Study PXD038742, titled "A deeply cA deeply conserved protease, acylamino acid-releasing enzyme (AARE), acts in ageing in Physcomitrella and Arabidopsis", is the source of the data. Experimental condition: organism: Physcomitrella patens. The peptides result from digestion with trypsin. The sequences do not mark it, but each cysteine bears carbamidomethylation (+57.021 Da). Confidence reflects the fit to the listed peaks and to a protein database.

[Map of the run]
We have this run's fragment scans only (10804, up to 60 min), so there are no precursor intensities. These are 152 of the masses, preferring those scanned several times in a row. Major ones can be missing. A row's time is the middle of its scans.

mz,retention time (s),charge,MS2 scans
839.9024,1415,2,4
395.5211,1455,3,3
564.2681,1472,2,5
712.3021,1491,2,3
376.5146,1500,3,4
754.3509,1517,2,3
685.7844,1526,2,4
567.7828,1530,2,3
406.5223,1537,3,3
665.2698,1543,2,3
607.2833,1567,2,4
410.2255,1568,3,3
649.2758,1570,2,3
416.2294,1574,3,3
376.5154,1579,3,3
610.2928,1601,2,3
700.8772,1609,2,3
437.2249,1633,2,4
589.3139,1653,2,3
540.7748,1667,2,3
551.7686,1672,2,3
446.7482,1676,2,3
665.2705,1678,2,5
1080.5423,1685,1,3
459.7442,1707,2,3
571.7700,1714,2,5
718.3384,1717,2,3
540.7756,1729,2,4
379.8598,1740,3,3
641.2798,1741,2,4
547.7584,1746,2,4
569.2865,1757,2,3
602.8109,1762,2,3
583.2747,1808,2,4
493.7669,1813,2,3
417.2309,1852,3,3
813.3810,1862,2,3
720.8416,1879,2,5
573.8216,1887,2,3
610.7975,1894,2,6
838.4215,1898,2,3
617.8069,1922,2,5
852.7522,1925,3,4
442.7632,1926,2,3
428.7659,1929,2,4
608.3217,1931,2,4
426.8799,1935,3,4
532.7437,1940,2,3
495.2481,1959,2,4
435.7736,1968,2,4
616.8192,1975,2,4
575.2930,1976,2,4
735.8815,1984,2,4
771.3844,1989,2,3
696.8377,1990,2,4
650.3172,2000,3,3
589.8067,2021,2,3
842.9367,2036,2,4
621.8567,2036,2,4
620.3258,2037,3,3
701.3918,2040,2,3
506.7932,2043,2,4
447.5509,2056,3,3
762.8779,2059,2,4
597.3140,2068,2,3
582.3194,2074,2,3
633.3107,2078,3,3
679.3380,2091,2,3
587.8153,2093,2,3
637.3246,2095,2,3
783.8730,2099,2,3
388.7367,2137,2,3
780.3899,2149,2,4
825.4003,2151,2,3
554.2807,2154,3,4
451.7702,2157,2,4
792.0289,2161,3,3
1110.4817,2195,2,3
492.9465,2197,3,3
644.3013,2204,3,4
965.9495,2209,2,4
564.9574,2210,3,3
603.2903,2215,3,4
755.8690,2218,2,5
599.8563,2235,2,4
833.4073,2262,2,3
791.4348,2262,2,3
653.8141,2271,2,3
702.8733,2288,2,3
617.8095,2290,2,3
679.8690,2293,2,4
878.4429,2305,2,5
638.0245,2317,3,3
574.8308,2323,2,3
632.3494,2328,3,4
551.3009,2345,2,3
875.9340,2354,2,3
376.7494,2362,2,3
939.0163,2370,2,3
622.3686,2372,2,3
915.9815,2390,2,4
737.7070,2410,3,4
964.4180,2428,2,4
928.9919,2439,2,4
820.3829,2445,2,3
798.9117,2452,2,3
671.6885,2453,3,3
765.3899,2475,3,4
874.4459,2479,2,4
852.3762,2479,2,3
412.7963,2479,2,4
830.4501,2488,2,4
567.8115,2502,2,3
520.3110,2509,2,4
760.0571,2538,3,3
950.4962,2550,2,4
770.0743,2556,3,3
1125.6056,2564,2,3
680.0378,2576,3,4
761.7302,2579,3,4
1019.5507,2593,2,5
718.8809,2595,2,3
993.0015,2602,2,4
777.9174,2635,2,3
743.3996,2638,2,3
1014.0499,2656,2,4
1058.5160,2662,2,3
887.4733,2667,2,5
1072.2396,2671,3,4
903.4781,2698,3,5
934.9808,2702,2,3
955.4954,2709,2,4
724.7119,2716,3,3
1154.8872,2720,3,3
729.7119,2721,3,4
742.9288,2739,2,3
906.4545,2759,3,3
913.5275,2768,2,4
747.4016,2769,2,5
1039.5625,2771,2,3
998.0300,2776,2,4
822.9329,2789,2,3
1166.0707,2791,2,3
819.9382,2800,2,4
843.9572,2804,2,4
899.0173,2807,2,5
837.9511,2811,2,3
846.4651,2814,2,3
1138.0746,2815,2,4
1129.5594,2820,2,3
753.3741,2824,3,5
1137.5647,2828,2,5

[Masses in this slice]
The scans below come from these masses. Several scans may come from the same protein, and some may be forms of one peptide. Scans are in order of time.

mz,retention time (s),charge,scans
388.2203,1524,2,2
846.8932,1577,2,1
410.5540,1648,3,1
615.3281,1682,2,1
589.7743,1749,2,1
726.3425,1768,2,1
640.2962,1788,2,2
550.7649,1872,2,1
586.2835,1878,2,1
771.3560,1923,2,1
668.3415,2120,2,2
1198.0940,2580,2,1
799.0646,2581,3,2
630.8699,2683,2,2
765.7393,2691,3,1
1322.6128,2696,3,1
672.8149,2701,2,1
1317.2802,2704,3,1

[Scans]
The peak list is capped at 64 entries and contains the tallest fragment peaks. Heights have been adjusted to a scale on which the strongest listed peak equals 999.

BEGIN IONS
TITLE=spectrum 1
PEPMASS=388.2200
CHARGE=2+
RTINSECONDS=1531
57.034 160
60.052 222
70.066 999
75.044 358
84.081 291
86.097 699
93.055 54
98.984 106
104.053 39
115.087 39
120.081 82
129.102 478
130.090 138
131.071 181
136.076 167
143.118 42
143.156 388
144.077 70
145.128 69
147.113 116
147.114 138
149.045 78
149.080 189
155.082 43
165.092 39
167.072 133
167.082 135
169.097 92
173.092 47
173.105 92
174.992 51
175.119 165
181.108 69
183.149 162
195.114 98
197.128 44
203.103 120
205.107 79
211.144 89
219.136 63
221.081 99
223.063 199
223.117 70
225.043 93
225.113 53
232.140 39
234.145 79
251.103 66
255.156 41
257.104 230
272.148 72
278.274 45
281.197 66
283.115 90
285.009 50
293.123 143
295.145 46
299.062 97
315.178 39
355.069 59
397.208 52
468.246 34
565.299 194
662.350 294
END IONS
Proposed sequence: IPPAYSK
How sure: near certain
Source protein: Ribulose bisphosphate carboxylase large chain (rbcL, P34915, Physcomitrium patens)
Annotated peaks: {"147.11": "y1 +K", "234.15": "y2 +S", "397.21": "y3 +Y", "468.25": "y4 +A", "565.30": "y5 +P", "662.35": "y6 +P", "211.14": "b2 +IP", "129.10": "y1-18", "183.15": "a2", "70.07": "P immonium", "84.08": "K-17 immonium", "86.10": "L/I immonium", "136.08": "Y immonium"}

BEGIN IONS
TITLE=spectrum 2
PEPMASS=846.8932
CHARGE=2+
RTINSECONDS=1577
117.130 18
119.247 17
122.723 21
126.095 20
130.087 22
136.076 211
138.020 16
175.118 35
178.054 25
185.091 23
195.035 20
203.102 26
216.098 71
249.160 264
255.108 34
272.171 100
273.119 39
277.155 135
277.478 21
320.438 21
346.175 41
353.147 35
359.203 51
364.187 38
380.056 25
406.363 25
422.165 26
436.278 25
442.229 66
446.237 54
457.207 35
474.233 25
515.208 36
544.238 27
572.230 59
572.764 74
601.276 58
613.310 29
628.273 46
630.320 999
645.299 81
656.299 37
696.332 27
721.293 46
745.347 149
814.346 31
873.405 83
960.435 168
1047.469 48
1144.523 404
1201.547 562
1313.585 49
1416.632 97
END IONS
Proposed sequence: IYSQGPSSQDPSSSPR
How sure: near certain
Source protein: UDENN domain-containing protein (LOC112278026, A0A2K1ICE7, Physcomitrium patens)
Annotated peaks: {"175.12": "y1 +R", "272.17": "y2 +P", "359.20": "y3 +S", "446.24": "y4 +S", "630.32": "y6 +PS", "745.35": "y7 +D", "873.41": "y8 +Q", "960.44": "y9 +S", "1047.47": "y10 +S", "1144.52": "y11 +P", "572.76": "y11^2", "1201.55": "y12 +G", "601.28": "y12^2", "1416.63": "y14 +SQ", "277.16": "b2 +IY", "364.19": "b3 +S", "656.30": "y13-18^2", "346.18": "b3-18", "474.23": "b4-18", "249.16": "a2", "185.09": "int PS", "216.10": "int SQ", "255.11": "int SQG-18", "273.12": "int SQG", "515.21": "int PSSQD", "136.08": "Y immonium"}

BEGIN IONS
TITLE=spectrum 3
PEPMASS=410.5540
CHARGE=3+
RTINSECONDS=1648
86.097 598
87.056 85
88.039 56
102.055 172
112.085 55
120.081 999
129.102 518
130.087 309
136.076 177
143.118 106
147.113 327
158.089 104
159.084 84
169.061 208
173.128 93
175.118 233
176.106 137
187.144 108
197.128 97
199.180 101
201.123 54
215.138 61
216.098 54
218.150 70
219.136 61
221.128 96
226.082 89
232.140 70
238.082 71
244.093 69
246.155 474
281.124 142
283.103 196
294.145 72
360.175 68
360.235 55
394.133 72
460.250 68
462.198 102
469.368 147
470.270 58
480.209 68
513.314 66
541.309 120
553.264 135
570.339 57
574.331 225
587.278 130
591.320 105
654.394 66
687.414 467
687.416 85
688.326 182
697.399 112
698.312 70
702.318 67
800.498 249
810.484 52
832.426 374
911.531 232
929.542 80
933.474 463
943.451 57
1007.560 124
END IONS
Proposed sequence: EGNEIIREAAK
How sure: near certain
Source protein: Ribulose bisphosphate carboxylase large chain (rbcL, P34915, Physcomitrium patens)
Annotated peaks: {"147.11": "y1 +K", "218.15": "y2 +A", "574.33": "y5 +REA", "687.41": "y6 +I", "800.50": "y7 +I", "929.54": "y8 +E", "129.10": "y1-18", "130.09": "y1-17", "201.12": "y2-17", "911.53": "y8-18", "169.06": "b2-18", "283.10": "b3-18", "102.06": "a1", "470.27": "int IREA", "86.10": "L/I immonium", "87.06": "N immonium", "112.09": "R-17 immonium"}

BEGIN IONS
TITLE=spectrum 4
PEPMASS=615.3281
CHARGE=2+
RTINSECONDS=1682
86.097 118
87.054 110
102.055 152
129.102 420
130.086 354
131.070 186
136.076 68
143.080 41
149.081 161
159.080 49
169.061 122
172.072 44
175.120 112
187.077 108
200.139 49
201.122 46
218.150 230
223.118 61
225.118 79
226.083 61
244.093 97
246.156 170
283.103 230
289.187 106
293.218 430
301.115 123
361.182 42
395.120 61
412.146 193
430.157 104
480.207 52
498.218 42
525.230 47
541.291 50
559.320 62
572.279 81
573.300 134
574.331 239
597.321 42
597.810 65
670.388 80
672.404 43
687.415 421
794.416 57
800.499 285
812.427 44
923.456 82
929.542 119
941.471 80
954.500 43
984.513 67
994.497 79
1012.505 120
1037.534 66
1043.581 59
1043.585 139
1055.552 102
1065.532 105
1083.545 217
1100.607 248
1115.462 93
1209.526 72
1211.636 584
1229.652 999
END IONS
Same neutral mass as scan 3, at another charge. The peaks in common include scan 3's y2, y5, y6, y7 and y8.
Proposed sequence: EGNEIIREAAK
How sure: near certain
Source protein: Ribulose bisphosphate carboxylase large chain (rbcL, P34915, Physcomitrium patens)
Annotated peaks: {"218.15": "y2 +AK", "289.19": "y3 +A", "574.33": "y5 +RE", "687.42": "y6 +I", "800.50": "y7 +I", "929.54": "y8 +E", "1043.59": "y9 +N", "1100.61": "y10 +G", "301.12": "b3 +EGN", "430.16": "b4 +E", "812.43": "b7 +IIR", "941.47": "b8 +E", "1012.51": "b9 +A", "1083.55": "b10 +A", "129.10": "y1-18", "130.09": "y1-17", "200.14": "y2-18", "201.12": "y2-17", "670.39": "y6-17", "169.06": "b2-18", "283.10": "b3-18", "412.15": "b4-18", "525.23": "b5-18", "794.42": "b7-18", "923.46": "b8-18", "994.50": "b9-18", "1065.53": "b10-18", "102.06": "a1", "984.51": "a9", "1055.55": "a10", "1229.65": "p", "143.08": "int AA", "172.07": "int GN", "226.08": "int NE-18", "244.09": "int NE", "86.10": "L/I immonium"}

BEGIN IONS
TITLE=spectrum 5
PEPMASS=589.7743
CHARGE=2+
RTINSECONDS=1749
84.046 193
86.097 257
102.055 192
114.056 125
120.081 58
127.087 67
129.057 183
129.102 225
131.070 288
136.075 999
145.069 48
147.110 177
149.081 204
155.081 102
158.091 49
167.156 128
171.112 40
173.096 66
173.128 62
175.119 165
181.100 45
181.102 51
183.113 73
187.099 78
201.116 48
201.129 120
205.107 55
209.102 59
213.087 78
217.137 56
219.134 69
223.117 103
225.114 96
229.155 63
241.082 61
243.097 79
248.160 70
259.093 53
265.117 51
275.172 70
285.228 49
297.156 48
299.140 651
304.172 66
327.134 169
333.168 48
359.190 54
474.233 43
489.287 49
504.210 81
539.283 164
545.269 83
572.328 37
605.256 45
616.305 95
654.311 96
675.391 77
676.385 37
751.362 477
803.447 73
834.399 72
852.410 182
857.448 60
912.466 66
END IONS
Proposed sequence: YYTPDYQTK
How sure: near certain
Source protein: Ribulose bisphosphate carboxylase large chain (rbcL, P34915, Physcomitrium patens)
Annotated peaks: {"248.16": "y2 +TK", "539.28": "y4 +YQ", "654.31": "y5 +D", "751.36": "y6 +P", "852.41": "y7 +T", "327.13": "b2 +YY", "129.10": "y1-18", "359.19": "y3-17", "834.40": "y7-18", "299.14": "a2", "504.21": "int PDYQ", "605.26": "int PDYQT", "84.05": "Q-17 immonium", "136.08": "Y immonium"}

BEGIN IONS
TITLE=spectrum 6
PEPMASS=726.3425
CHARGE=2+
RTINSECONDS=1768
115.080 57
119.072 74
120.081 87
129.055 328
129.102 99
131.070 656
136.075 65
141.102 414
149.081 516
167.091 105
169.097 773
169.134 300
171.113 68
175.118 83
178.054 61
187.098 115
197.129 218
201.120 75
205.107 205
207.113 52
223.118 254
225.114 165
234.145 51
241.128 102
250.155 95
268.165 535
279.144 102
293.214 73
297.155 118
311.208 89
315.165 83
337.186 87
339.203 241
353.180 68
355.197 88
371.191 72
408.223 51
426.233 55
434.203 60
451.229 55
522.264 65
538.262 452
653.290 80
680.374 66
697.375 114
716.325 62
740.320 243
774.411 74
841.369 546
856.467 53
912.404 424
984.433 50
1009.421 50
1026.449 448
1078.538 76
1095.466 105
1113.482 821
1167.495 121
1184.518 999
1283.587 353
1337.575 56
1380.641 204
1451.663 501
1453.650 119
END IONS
Proposed sequence: APVASNATSDSFRE
How sure: near certain
Source protein: acetyl-CoA carboxytransferase (LOC112275096, A0A2K1IMA2, Physcomitrium patens)
Annotated peaks: {"451.23": "y3 +FRE", "538.26": "y4 +S", "653.29": "y5 +D", "740.32": "y6 +S", "841.37": "y7 +T", "912.40": "y8 +A", "1026.45": "y9 +N", "1113.48": "y10 +S", "1184.52": "y11 +A", "1283.59": "y12 +V", "1380.64": "y13 +P", "169.10": "b2 +AP", "268.17": "b3 +V", "339.20": "b4 +A", "426.23": "b5 +S", "434.20": "y3-17", "1009.42": "y9-17", "1095.47": "y10-18", "1167.50": "y11-17", "250.16": "b3-18", "408.22": "b5-18", "522.26": "b6-18", "984.43": "b11-17", "141.10": "a2", "311.21": "a4", "169.13": "int PV-28", "171.11": "int VA", "197.13": "int PV", "355.20": "int PVAS", "120.08": "F immonium"}

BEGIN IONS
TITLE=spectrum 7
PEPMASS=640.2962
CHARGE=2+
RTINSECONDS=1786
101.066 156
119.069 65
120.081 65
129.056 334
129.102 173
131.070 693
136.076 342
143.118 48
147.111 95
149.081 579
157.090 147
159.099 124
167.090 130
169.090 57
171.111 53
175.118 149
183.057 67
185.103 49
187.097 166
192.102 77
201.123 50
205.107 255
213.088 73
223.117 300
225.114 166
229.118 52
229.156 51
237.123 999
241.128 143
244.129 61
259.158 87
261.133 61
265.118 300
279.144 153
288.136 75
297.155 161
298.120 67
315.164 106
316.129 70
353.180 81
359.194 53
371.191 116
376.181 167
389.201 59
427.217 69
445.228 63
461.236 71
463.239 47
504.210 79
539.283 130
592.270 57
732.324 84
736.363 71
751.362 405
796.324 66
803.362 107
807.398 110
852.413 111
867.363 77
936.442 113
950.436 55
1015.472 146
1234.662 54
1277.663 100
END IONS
Compared with scan 5, the neutral mass is about 101.04 Da heavier. The peaks in common include scan 5's y4, y6 and y7.
Proposed sequence: TYYTPDYQTK
How sure: near certain
Source protein: Ribulose bisphosphate carboxylase large chain (rbcL, P34915, Physcomitrium patens)
Annotated peaks: {"147.11": "y1 +K", "539.28": "y4 +YQT", "751.36": "y6 +PD", "376.18": "y6^2", "852.41": "y7 +T", "1015.47": "y8 +Y", "265.12": "b2 +TY", "129.10": "y1-18", "359.19": "y3-17", "237.12": "a2", "504.21": "int PDYQ", "136.08": "Y immonium"}

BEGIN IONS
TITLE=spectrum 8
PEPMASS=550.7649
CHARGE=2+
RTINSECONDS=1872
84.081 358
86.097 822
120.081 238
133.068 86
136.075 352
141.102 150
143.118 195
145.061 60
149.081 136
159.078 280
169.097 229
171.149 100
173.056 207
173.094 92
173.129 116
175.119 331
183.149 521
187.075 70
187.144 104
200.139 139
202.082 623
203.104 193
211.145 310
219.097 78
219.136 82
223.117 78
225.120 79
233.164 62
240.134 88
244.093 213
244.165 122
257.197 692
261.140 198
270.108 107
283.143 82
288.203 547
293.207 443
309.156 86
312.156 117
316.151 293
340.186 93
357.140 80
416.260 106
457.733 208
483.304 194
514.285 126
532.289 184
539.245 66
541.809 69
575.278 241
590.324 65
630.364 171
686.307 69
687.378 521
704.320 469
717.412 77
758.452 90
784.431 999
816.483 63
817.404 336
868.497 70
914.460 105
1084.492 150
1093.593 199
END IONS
Proposed sequence: DAPLEGDDLR
How sure: near certain
Source protein: acetyl-CoA carboxytransferase (LOC112275096, A0A2K1IMA2, Physcomitrium patens)
Annotated peaks: {"175.12": "y1 +R", "288.20": "y2 +L", "575.28": "y5 +GDD", "704.32": "y6 +E", "817.40": "y7 +L", "914.46": "y8 +P", "457.73": "y8^2", "686.31": "y6-18", "159.08": "a2", "340.19": "int PLE", "86.10": "L/I immonium"}

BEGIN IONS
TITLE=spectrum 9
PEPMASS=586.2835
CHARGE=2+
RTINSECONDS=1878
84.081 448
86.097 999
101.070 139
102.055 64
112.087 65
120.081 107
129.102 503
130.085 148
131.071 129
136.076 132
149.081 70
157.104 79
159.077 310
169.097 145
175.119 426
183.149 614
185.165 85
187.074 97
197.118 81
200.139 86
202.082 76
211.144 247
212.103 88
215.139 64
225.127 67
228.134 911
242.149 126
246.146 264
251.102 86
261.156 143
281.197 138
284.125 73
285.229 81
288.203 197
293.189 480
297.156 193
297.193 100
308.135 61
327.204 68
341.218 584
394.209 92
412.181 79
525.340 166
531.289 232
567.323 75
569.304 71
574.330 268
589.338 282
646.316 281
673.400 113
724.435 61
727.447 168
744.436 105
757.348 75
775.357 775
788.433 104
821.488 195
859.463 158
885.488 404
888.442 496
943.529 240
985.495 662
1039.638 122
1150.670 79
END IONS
Proposed sequence: DAPLEDNELR
How sure: near certain
Source protein: a variant or close relative of acetyl-CoA carboxytransferase (LOC112275096, A0A2K1IMA2, Physcomitrium patens)
Annotated peaks: {"175.12": "y1 +R", "288.20": "y2 +L", "531.29": "y4 +NE", "646.32": "y5 +D", "775.36": "y6 +E", "888.44": "y7 +L", "985.50": "y8 +P", "187.07": "b2 +DA", "284.13": "b3 +P", "757.35": "y6-18", "159.08": "a2", "86.10": "L/I immonium", "102.06": "E immonium", "112.09": "R-17 immonium"}

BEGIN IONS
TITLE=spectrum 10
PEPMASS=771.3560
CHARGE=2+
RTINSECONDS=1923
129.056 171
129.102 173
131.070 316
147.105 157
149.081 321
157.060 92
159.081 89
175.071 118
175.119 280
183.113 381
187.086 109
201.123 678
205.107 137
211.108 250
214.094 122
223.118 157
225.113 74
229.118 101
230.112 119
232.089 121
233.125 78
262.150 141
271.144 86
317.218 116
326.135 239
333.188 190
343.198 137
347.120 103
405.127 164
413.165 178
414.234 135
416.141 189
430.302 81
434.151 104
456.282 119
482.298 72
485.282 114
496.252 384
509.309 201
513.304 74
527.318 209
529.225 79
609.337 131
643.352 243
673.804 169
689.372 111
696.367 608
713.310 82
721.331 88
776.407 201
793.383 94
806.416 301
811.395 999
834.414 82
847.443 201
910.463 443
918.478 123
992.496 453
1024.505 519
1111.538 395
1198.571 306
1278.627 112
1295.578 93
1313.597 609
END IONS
Proposed sequence: EVDSSNVDSIYASR
How sure: near certain
Source protein: Glutamate decarboxylase (LOC112285294, A9RGP7, Physcomitrium patens)
Annotated peaks: {"175.12": "y1 +R", "262.15": "y2 +S", "333.19": "y3 +A", "496.25": "y4 +Y", "609.34": "y5 +I", "696.37": "y6 +S", "811.40": "y7 +D", "910.46": "y8 +V", "1024.51": "y9 +N", "1111.54": "y10 +S", "1198.57": "y11 +S", "1313.60": "y12 +D", "229.12": "b2 +EV", "793.38": "y7-18", "1295.58": "y12-18", "211.11": "b2-18", "326.14": "b3-18", "413.17": "b4-18", "713.31": "b7-18", "201.12": "a2", "157.06": "int SS-18", "175.07": "int SS"}

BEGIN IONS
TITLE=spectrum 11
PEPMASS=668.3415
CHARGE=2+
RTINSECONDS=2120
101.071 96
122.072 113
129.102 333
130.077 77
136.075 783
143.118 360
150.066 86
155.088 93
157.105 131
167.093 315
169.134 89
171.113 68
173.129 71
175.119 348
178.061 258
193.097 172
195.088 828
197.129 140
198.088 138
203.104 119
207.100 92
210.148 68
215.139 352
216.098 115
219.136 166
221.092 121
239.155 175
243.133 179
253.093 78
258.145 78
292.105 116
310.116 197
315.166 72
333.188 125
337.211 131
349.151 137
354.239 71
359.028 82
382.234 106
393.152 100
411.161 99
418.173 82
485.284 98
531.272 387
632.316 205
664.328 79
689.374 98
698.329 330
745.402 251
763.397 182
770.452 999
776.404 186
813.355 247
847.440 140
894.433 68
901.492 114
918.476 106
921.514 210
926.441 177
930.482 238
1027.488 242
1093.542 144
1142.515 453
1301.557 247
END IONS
Proposed sequence: ELYGQLTPMQR
How sure: near certain
Source protein: acetyl-CoA carboxytransferase (LOC112275096, A0A2K1IMA2, Physcomitrium patens)
Annotated peaks: {"175.12": "y1 +R", "531.27": "y4 +PMQ", "632.32": "y5 +T", "745.40": "y6 +L", "930.48": "y8 +GQ", "1093.54": "y9 +Y", "243.13": "b2 +EL", "215.14": "a2", "349.15": "int YGQ", "101.07": "Q immonium", "136.08": "Y immonium"}

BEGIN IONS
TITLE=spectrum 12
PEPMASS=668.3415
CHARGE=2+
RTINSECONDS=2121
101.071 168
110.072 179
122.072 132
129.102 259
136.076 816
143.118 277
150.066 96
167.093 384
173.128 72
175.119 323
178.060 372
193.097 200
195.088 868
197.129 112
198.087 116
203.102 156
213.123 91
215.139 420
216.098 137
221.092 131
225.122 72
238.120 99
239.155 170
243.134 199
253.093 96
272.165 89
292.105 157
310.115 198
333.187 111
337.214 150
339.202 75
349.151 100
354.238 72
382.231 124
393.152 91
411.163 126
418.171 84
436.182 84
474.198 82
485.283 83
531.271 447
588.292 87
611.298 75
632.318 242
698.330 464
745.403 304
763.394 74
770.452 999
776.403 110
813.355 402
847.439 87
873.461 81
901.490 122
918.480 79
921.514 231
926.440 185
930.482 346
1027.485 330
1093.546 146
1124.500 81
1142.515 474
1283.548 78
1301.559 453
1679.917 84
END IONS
Same precursor as scan 11 and at about the same time. The peaks in common include scan 11's b2, y1, y4, y5, y6, y8 and y9.
Proposed sequence: ELYGQLTPMQR
How sure: near certain
Source protein: acetyl-CoA carboxytransferase (LOC112275096, A0A2K1IMA2, Physcomitrium patens)
Annotated peaks: {"175.12": "y1 +R", "531.27": "y4 +PMQ", "632.32": "y5 +T", "745.40": "y6 +L", "873.46": "y7 +Q", "930.48": "y8 +G", "1093.55": "y9 +Y", "243.13": "b2 +EL", "225.12": "b2-18", "215.14": "a2", "349.15": "int YGQ", "101.07": "Q immonium", "136.08": "Y immonium"}

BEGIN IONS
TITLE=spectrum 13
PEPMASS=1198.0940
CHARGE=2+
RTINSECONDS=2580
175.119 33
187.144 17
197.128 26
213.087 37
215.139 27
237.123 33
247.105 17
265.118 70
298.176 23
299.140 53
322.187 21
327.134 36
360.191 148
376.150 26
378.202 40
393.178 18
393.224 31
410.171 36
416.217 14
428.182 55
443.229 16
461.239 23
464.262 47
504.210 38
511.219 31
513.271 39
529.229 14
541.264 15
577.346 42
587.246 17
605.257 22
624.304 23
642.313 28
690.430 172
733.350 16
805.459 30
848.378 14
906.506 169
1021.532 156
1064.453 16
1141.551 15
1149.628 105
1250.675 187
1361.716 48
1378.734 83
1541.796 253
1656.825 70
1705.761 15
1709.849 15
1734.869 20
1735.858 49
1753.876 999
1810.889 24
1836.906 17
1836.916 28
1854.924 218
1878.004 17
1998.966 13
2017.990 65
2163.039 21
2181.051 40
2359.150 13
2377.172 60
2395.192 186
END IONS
Proposed sequence: LTYYTPDYQTKDTDILAAFR
How sure: near certain
Source protein: Ribulose bisphosphate carboxylase large chain (rbcL, P34915, Physcomitrium patens)
Annotated peaks: {"175.12": "y1 +R", "322.19": "y2 +F", "393.22": "y3 +A", "464.26": "y4 +A", "577.35": "y5 +L", "690.43": "y6 +I", "805.46": "y7 +D", "906.51": "y8 +T", "1021.53": "y9 +D", "1149.63": "y10 +K", "1250.68": "y11 +T", "1378.73": "y12 +Q", "1541.80": "y13 +Y", "1656.83": "y14 +D", "1753.88": "y15 +P", "1854.92": "y16 +T", "2017.99": "y17 +Y", "2181.05": "y18 +Y", "1141.55": "y19^2 +T", "215.14": "b2 +LT", "378.20": "b3 +Y", "541.26": "b4 +Y", "642.31": "b5 +T", "1705.76": "b14", "1361.72": "y12-17", "1735.86": "y15-18", "1836.92": "y16-18", "2163.04": "y18-18", "197.13": "b2-18", "360.19": "b3-18", "624.30": "b5-18", "187.14": "a2", "513.27": "a4", "2395.19": "p", "213.09": "int PD", "237.12": "int TY-28", "265.12": "int TY", "299.14": "int YY-28", "327.13": "int YY", "376.15": "int PDY", "393.18": "int YQT", "410.17": "int TYY-18", "428.18": "int TYY", "504.21": "int PDYQ", "529.23": "int TYYT", "605.26": "int PDYQT", "733.35": "int PDYQTK"}

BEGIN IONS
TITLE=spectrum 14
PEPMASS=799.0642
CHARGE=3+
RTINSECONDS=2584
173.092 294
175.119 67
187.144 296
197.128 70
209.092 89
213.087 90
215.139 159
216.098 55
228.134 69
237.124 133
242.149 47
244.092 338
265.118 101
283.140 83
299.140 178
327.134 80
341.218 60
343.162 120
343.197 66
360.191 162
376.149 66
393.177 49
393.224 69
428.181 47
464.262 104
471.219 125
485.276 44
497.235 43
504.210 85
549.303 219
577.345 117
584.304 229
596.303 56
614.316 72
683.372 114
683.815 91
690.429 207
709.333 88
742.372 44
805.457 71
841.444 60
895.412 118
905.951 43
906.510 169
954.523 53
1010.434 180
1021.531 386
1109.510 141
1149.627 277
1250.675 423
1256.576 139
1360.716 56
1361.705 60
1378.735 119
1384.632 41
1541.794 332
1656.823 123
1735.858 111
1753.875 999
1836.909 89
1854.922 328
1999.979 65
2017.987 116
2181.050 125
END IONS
Same neutral mass as scan 13, at another charge and at about the same time. Shared peaks include scan 13's y11, y12, y13, y14, y15, y16, y17 and y18.
Proposed sequence: LTYYTPDYQTKDTDILAAFR
How sure: near certain
Source protein: Ribulose bisphosphate carboxylase large chain (rbcL, P34915, Physcomitrium patens)
Annotated peaks: {"175.12": "y1 +R", "393.22": "y3 +AF", "464.26": "y4 +A", "577.35": "y5 +L", "690.43": "y6 +I", "805.46": "y7 +D", "906.51": "y8 +T", "1021.53": "y9 +D", "1149.63": "y10 +K", "1250.68": "y11 +T", "1378.74": "y12 +Q", "1541.79": "y13 +Y", "1656.82": "y14 +D", "1753.88": "y15 +P", "1854.92": "y16 +T", "2017.99": "y17 +Y", "2181.05": "y18 +Y", "215.14": "b2 +LT", "1360.72": "y12-18", "1361.71": "y12-17", "1735.86": "y15-18", "1836.91": "y16-18", "1999.98": "y17-18", "197.13": "b2-18", "360.19": "b3-18", "187.14": "a2", "213.09": "int PD", "237.12": "int TY-28", "265.12": "int TY", "299.14": "int YY-28", "327.13": "int YY", "376.15": "int PDY", "393.18": "int YQT", "428.18": "int TYY", "504.21": "int PDYQ"}

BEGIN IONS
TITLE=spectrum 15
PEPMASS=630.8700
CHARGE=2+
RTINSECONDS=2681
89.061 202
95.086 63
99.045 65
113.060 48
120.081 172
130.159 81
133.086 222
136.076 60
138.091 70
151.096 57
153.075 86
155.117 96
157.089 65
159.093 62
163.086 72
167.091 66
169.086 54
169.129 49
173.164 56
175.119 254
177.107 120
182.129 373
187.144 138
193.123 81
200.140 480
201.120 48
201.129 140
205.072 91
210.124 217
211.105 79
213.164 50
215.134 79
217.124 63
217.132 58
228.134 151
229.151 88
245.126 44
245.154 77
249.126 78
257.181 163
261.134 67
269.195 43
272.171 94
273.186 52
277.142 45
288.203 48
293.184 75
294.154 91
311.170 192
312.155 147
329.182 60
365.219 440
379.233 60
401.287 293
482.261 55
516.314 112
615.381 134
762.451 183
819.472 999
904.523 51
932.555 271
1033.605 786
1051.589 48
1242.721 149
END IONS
Proposed sequence: QVTLGFVDLLR
How sure: near certain
Source protein: Ribulose bisphosphate carboxylase large chain (rbcL, P34915, Physcomitrium patens)
Annotated peaks: {"175.12": "y1 +R", "288.20": "y2 +L", "401.29": "y3 +L", "516.31": "y4 +D", "615.38": "y5 +V", "762.45": "y6 +F", "819.47": "y7 +G", "932.56": "y8 +L", "1033.61": "y9 +T", "228.13": "b2 +QV", "329.18": "b3 +T", "210.12": "b2-18", "211.11": "b2-17", "311.17": "b3-18", "312.16": "b3-17", "482.26": "b5-17", "200.14": "a2", "120.08": "F immonium"}

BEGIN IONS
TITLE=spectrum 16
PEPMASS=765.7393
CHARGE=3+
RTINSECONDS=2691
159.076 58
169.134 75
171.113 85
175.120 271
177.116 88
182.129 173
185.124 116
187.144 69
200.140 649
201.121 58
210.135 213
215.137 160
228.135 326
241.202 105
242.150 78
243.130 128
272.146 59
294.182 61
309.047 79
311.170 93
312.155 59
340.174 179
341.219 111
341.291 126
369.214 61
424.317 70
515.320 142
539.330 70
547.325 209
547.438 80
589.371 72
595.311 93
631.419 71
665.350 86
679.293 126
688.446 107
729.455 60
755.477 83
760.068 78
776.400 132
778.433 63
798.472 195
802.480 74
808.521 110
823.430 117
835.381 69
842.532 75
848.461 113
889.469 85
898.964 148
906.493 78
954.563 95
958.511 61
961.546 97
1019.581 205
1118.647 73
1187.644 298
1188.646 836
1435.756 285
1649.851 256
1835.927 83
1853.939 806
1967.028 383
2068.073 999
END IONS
Against scan 15, this peptide measures about 1034.47 Da heavier. The peaks in common include that scan's b2 and y1. Moved by the same mass: scan 15's y3 to 1435.76 (y11 here), y5 to 1649.85 (y13 here), y7 to 1853.94 (y15 here), y8 to 1967.03 (y16 here), y9 to 2068.07 (y17 here).
Proposed sequence: QVTLGFVDLLRDDYIEKDR
How sure: very likely
Source protein: Ribulose bisphosphate carboxylase large chain (rbcL, P34915, Physcomitrium patens)
Annotated peaks: {"175.12": "y1 +R", "823.43": "y6", "1435.76": "y11", "1649.85": "y13 +VD", "898.96": "y14^2 +F", "1853.94": "y15 +G", "1967.03": "y16 +L", "2068.07": "y17 +T", "228.14": "b2 +QV", "1835.93": "y15-18", "311.17": "b3-18", "312.16": "b3-17", "200.14": "a2", "760.07": "p-17^3", "171.11": "int LG", "201.12": "int VT"}

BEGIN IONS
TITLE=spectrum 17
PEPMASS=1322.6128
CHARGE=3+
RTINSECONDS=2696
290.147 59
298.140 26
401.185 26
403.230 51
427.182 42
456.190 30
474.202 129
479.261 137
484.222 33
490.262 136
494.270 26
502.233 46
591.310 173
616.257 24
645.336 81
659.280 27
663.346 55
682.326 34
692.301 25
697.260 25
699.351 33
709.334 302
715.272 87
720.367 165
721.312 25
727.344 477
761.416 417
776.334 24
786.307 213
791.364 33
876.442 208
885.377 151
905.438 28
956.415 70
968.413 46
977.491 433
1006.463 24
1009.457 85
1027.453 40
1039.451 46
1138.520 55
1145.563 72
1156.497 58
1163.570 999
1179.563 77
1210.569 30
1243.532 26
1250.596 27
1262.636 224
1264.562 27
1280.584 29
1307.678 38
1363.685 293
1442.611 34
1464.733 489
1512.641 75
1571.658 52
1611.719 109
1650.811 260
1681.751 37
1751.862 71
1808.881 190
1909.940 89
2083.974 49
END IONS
Proposed sequence: M[Oxidation]TPQPGVPAEECGAAVAAESSTGTWTTVWTDGLTSLDR
How sure: near certain
Source protein: Ribulose bisphosphate carboxylase large chain (rbcL, P34915, Physcomitrium patens)
Annotated peaks: {"290.15": "y2 +DR", "403.23": "y3 +L", "490.26": "y4 +S", "591.31": "y5 +T", "761.42": "y7 +GL", "876.44": "y8 +D", "977.49": "y9 +T", "1163.57": "y10 +W", "1262.64": "y11 +V", "1363.69": "y12 +T", "1464.73": "y13 +T", "1650.81": "y14 +W", "1751.86": "y15 +T", "1808.88": "y16 +G", "1909.94": "y17 +T", "474.20": "b4", "727.34": "b7 +PGV", "1512.64": "b15", "1611.72": "b16 +V", "1145.56": "y10-18", "456.19": "b4-18", "663.35": "b7-64", "709.33": "b7-18", "1006.46": "b10-18", "699.35": "a7", "298.14": "int PAE", "427.18": "int PAEE", "479.26": "int PQPGV", "502.23": "int VWTD"}

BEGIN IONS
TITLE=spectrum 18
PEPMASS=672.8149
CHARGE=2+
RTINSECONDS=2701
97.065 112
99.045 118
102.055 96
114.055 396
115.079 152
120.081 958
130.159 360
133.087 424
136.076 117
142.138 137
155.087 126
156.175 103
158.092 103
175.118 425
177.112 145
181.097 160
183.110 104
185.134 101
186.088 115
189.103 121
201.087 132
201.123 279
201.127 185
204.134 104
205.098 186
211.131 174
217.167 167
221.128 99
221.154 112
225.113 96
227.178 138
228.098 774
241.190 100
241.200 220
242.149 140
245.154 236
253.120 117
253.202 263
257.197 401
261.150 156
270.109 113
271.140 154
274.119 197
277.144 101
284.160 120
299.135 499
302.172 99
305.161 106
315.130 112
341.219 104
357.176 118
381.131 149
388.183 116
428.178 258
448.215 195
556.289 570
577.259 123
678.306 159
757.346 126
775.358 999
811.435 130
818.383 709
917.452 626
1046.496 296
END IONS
Proposed sequence: [Acetyl]-ANAEVFDSFFR
How sure: near certain
Source protein: Uncharacterized protein (LOC112285501, A0A2K1L846, Physcomitrium patens)
Annotated peaks: {"175.12": "y1 +R", "556.29": "y4 +SFF", "818.38": "y6 +FD", "917.45": "y7 +V", "1046.50": "y8 +E", "114.06": "b1 +[Acetyl]-A", "228.10": "b2 +N", "299.14": "b3 +A", "428.18": "b4 +E", "158.09": "y1-17", "305.16": "y2-17", "271.14": "a3", "186.09": "int NA", "201.09": "int AE", "315.13": "int NAE", "102.06": "E immonium", "120.08": "F immonium"}
Probably mixed in: STLLNLLAGDLQPTEGESR (3+), giving b3 302.17, y4 448.22, y5 577.26, y6 678.31, y7 775.36

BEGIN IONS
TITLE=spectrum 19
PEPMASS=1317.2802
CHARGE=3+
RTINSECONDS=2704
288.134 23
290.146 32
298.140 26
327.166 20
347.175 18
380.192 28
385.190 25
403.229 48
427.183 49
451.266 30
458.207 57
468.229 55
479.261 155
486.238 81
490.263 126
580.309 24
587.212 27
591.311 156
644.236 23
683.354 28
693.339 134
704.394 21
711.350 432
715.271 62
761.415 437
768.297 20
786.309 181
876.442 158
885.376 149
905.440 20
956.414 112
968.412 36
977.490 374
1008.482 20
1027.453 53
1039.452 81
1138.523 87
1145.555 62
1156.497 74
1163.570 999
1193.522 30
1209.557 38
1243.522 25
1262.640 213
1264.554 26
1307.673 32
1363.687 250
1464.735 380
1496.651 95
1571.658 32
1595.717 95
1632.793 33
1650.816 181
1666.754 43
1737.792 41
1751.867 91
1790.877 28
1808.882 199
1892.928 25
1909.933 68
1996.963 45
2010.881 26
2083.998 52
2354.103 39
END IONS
Against scan 17, this peptide measures about 16.00 Da lighter. Recurring here: scan 17's y10, y11, y12, y13, y14, y15, y16 and y17. Moved by the same mass: scan 17's b4 to 458.21, b7 to 711.35, b15 to 1496.65, b16 to 1595.72.
Proposed sequence: MTPQPGVPAEECGAAVAAESSTGTWTTVWTDGLTSLDR
How sure: near certain
Source protein: Ribulose bisphosphate carboxylase large chain (rbcL, P34915, Physcomitrium patens)
Annotated peaks: {"290.15": "y2 +DR", "403.23": "y3 +L", "490.26": "y4 +S", "591.31": "y5 +T", "704.39": "y6 +L", "761.42": "y7 +G", "876.44": "y8 +D", "977.49": "y9 +T", "1163.57": "y10 +W", "1262.64": "y11 +V", "1363.69": "y12 +T", "1464.74": "y13 +T", "1650.82": "y14 +W", "1751.87": "y15 +T", "1808.88": "y16 +G", "1909.93": "y17 +T", "1996.96": "y18 +S", "2084.00": "y19 +S", "458.21": "b4", "711.35": "b7 +PGV", "1008.48": "b10 +PAE", "1496.65": "b15", "1595.72": "b16 +V", "1666.75": "b17 +A", "1737.79": "b18 +A", "1145.56": "y10-18", "1632.79": "y14-18", "1790.88": "y16-18", "693.34": "b7-18", "683.35": "a7", "288.13": "int TW", "298.14": "int PAE", "327.17": "int TPQ", "380.19": "int PQPG", "427.18": "int PAEE", "479.26": "int PQPGV", "587.21": "int PAEEC", "644.24": "int PAEECG"}

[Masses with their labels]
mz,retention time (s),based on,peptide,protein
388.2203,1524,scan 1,IPPAYSK,rbcL
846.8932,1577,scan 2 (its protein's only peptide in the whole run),IYSQGPSSQDPSSSPR,UDENN domain-containing protein (A0A2K1ICE7) (rests on one peptide)
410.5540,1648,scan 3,EGNEIIREAAK,rbcL
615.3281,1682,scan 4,EGNEIIREAAK,rbcL
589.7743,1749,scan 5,YYTPDYQTK,rbcL
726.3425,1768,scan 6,APVASNATSDSFRE,acetyl-CoA carboxytransferase (A0A2K1IMA2)
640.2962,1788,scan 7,TYYTPDYQTK,rbcL
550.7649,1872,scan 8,DAPLEGDDLR,acetyl-CoA carboxytransferase (A0A2K1IMA2)
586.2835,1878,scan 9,DAPLEDNELR,a variant or close relative of acetyl-CoA carboxytransferase (A0A2K1IMA2)
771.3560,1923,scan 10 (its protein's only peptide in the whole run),EVDSSNVDSIYASR,Glutamate decarboxylase (A9RGP7) (rests on one peptide)
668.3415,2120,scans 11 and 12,ELYGQLTPMQR,acetyl-CoA carboxytransferase (A0A2K1IMA2)
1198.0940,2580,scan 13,LTYYTPDYQTKDTDILAAFR,rbcL
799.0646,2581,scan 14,LTYYTPDYQTKDTDILAAFR,rbcL
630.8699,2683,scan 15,QVTLGFVDLLR,rbcL
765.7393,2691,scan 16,QVTLGFVDLLRDDYIEKDR,rbcL
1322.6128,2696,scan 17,M[Oxidation]TPQPGVPAEECGAAVAAESSTGTWTTVWTDGLTSLDR,rbcL
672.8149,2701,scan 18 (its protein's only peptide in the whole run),[Acetyl]-ANAEVFDSFFR,Uncharacterized protein (A0A2K1L846) (rests on one peptide)
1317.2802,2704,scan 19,MTPQPGVPAEECGAAVAAESSTGTWTTVWTDGLTSLDR,rbcL

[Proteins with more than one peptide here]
- Scans 1, 3, 4, 5, 7, 13, 14, 15, 16, 17 and 19: 8 peptides of Ribulose bisphosphate carboxylase large chain (rbcL, P34915, Physcomitrium patens). These scans cover residues 22-79, 140-146, 340-358 and 440-450 of its 475 residues.
- Scans 6, 8, 9, 11 and 12: 4 peptides of acetyl-CoA carboxytransferase (LOC112275096, A0A2K1IMA2, Physcomitrium patens) or of its close relatives.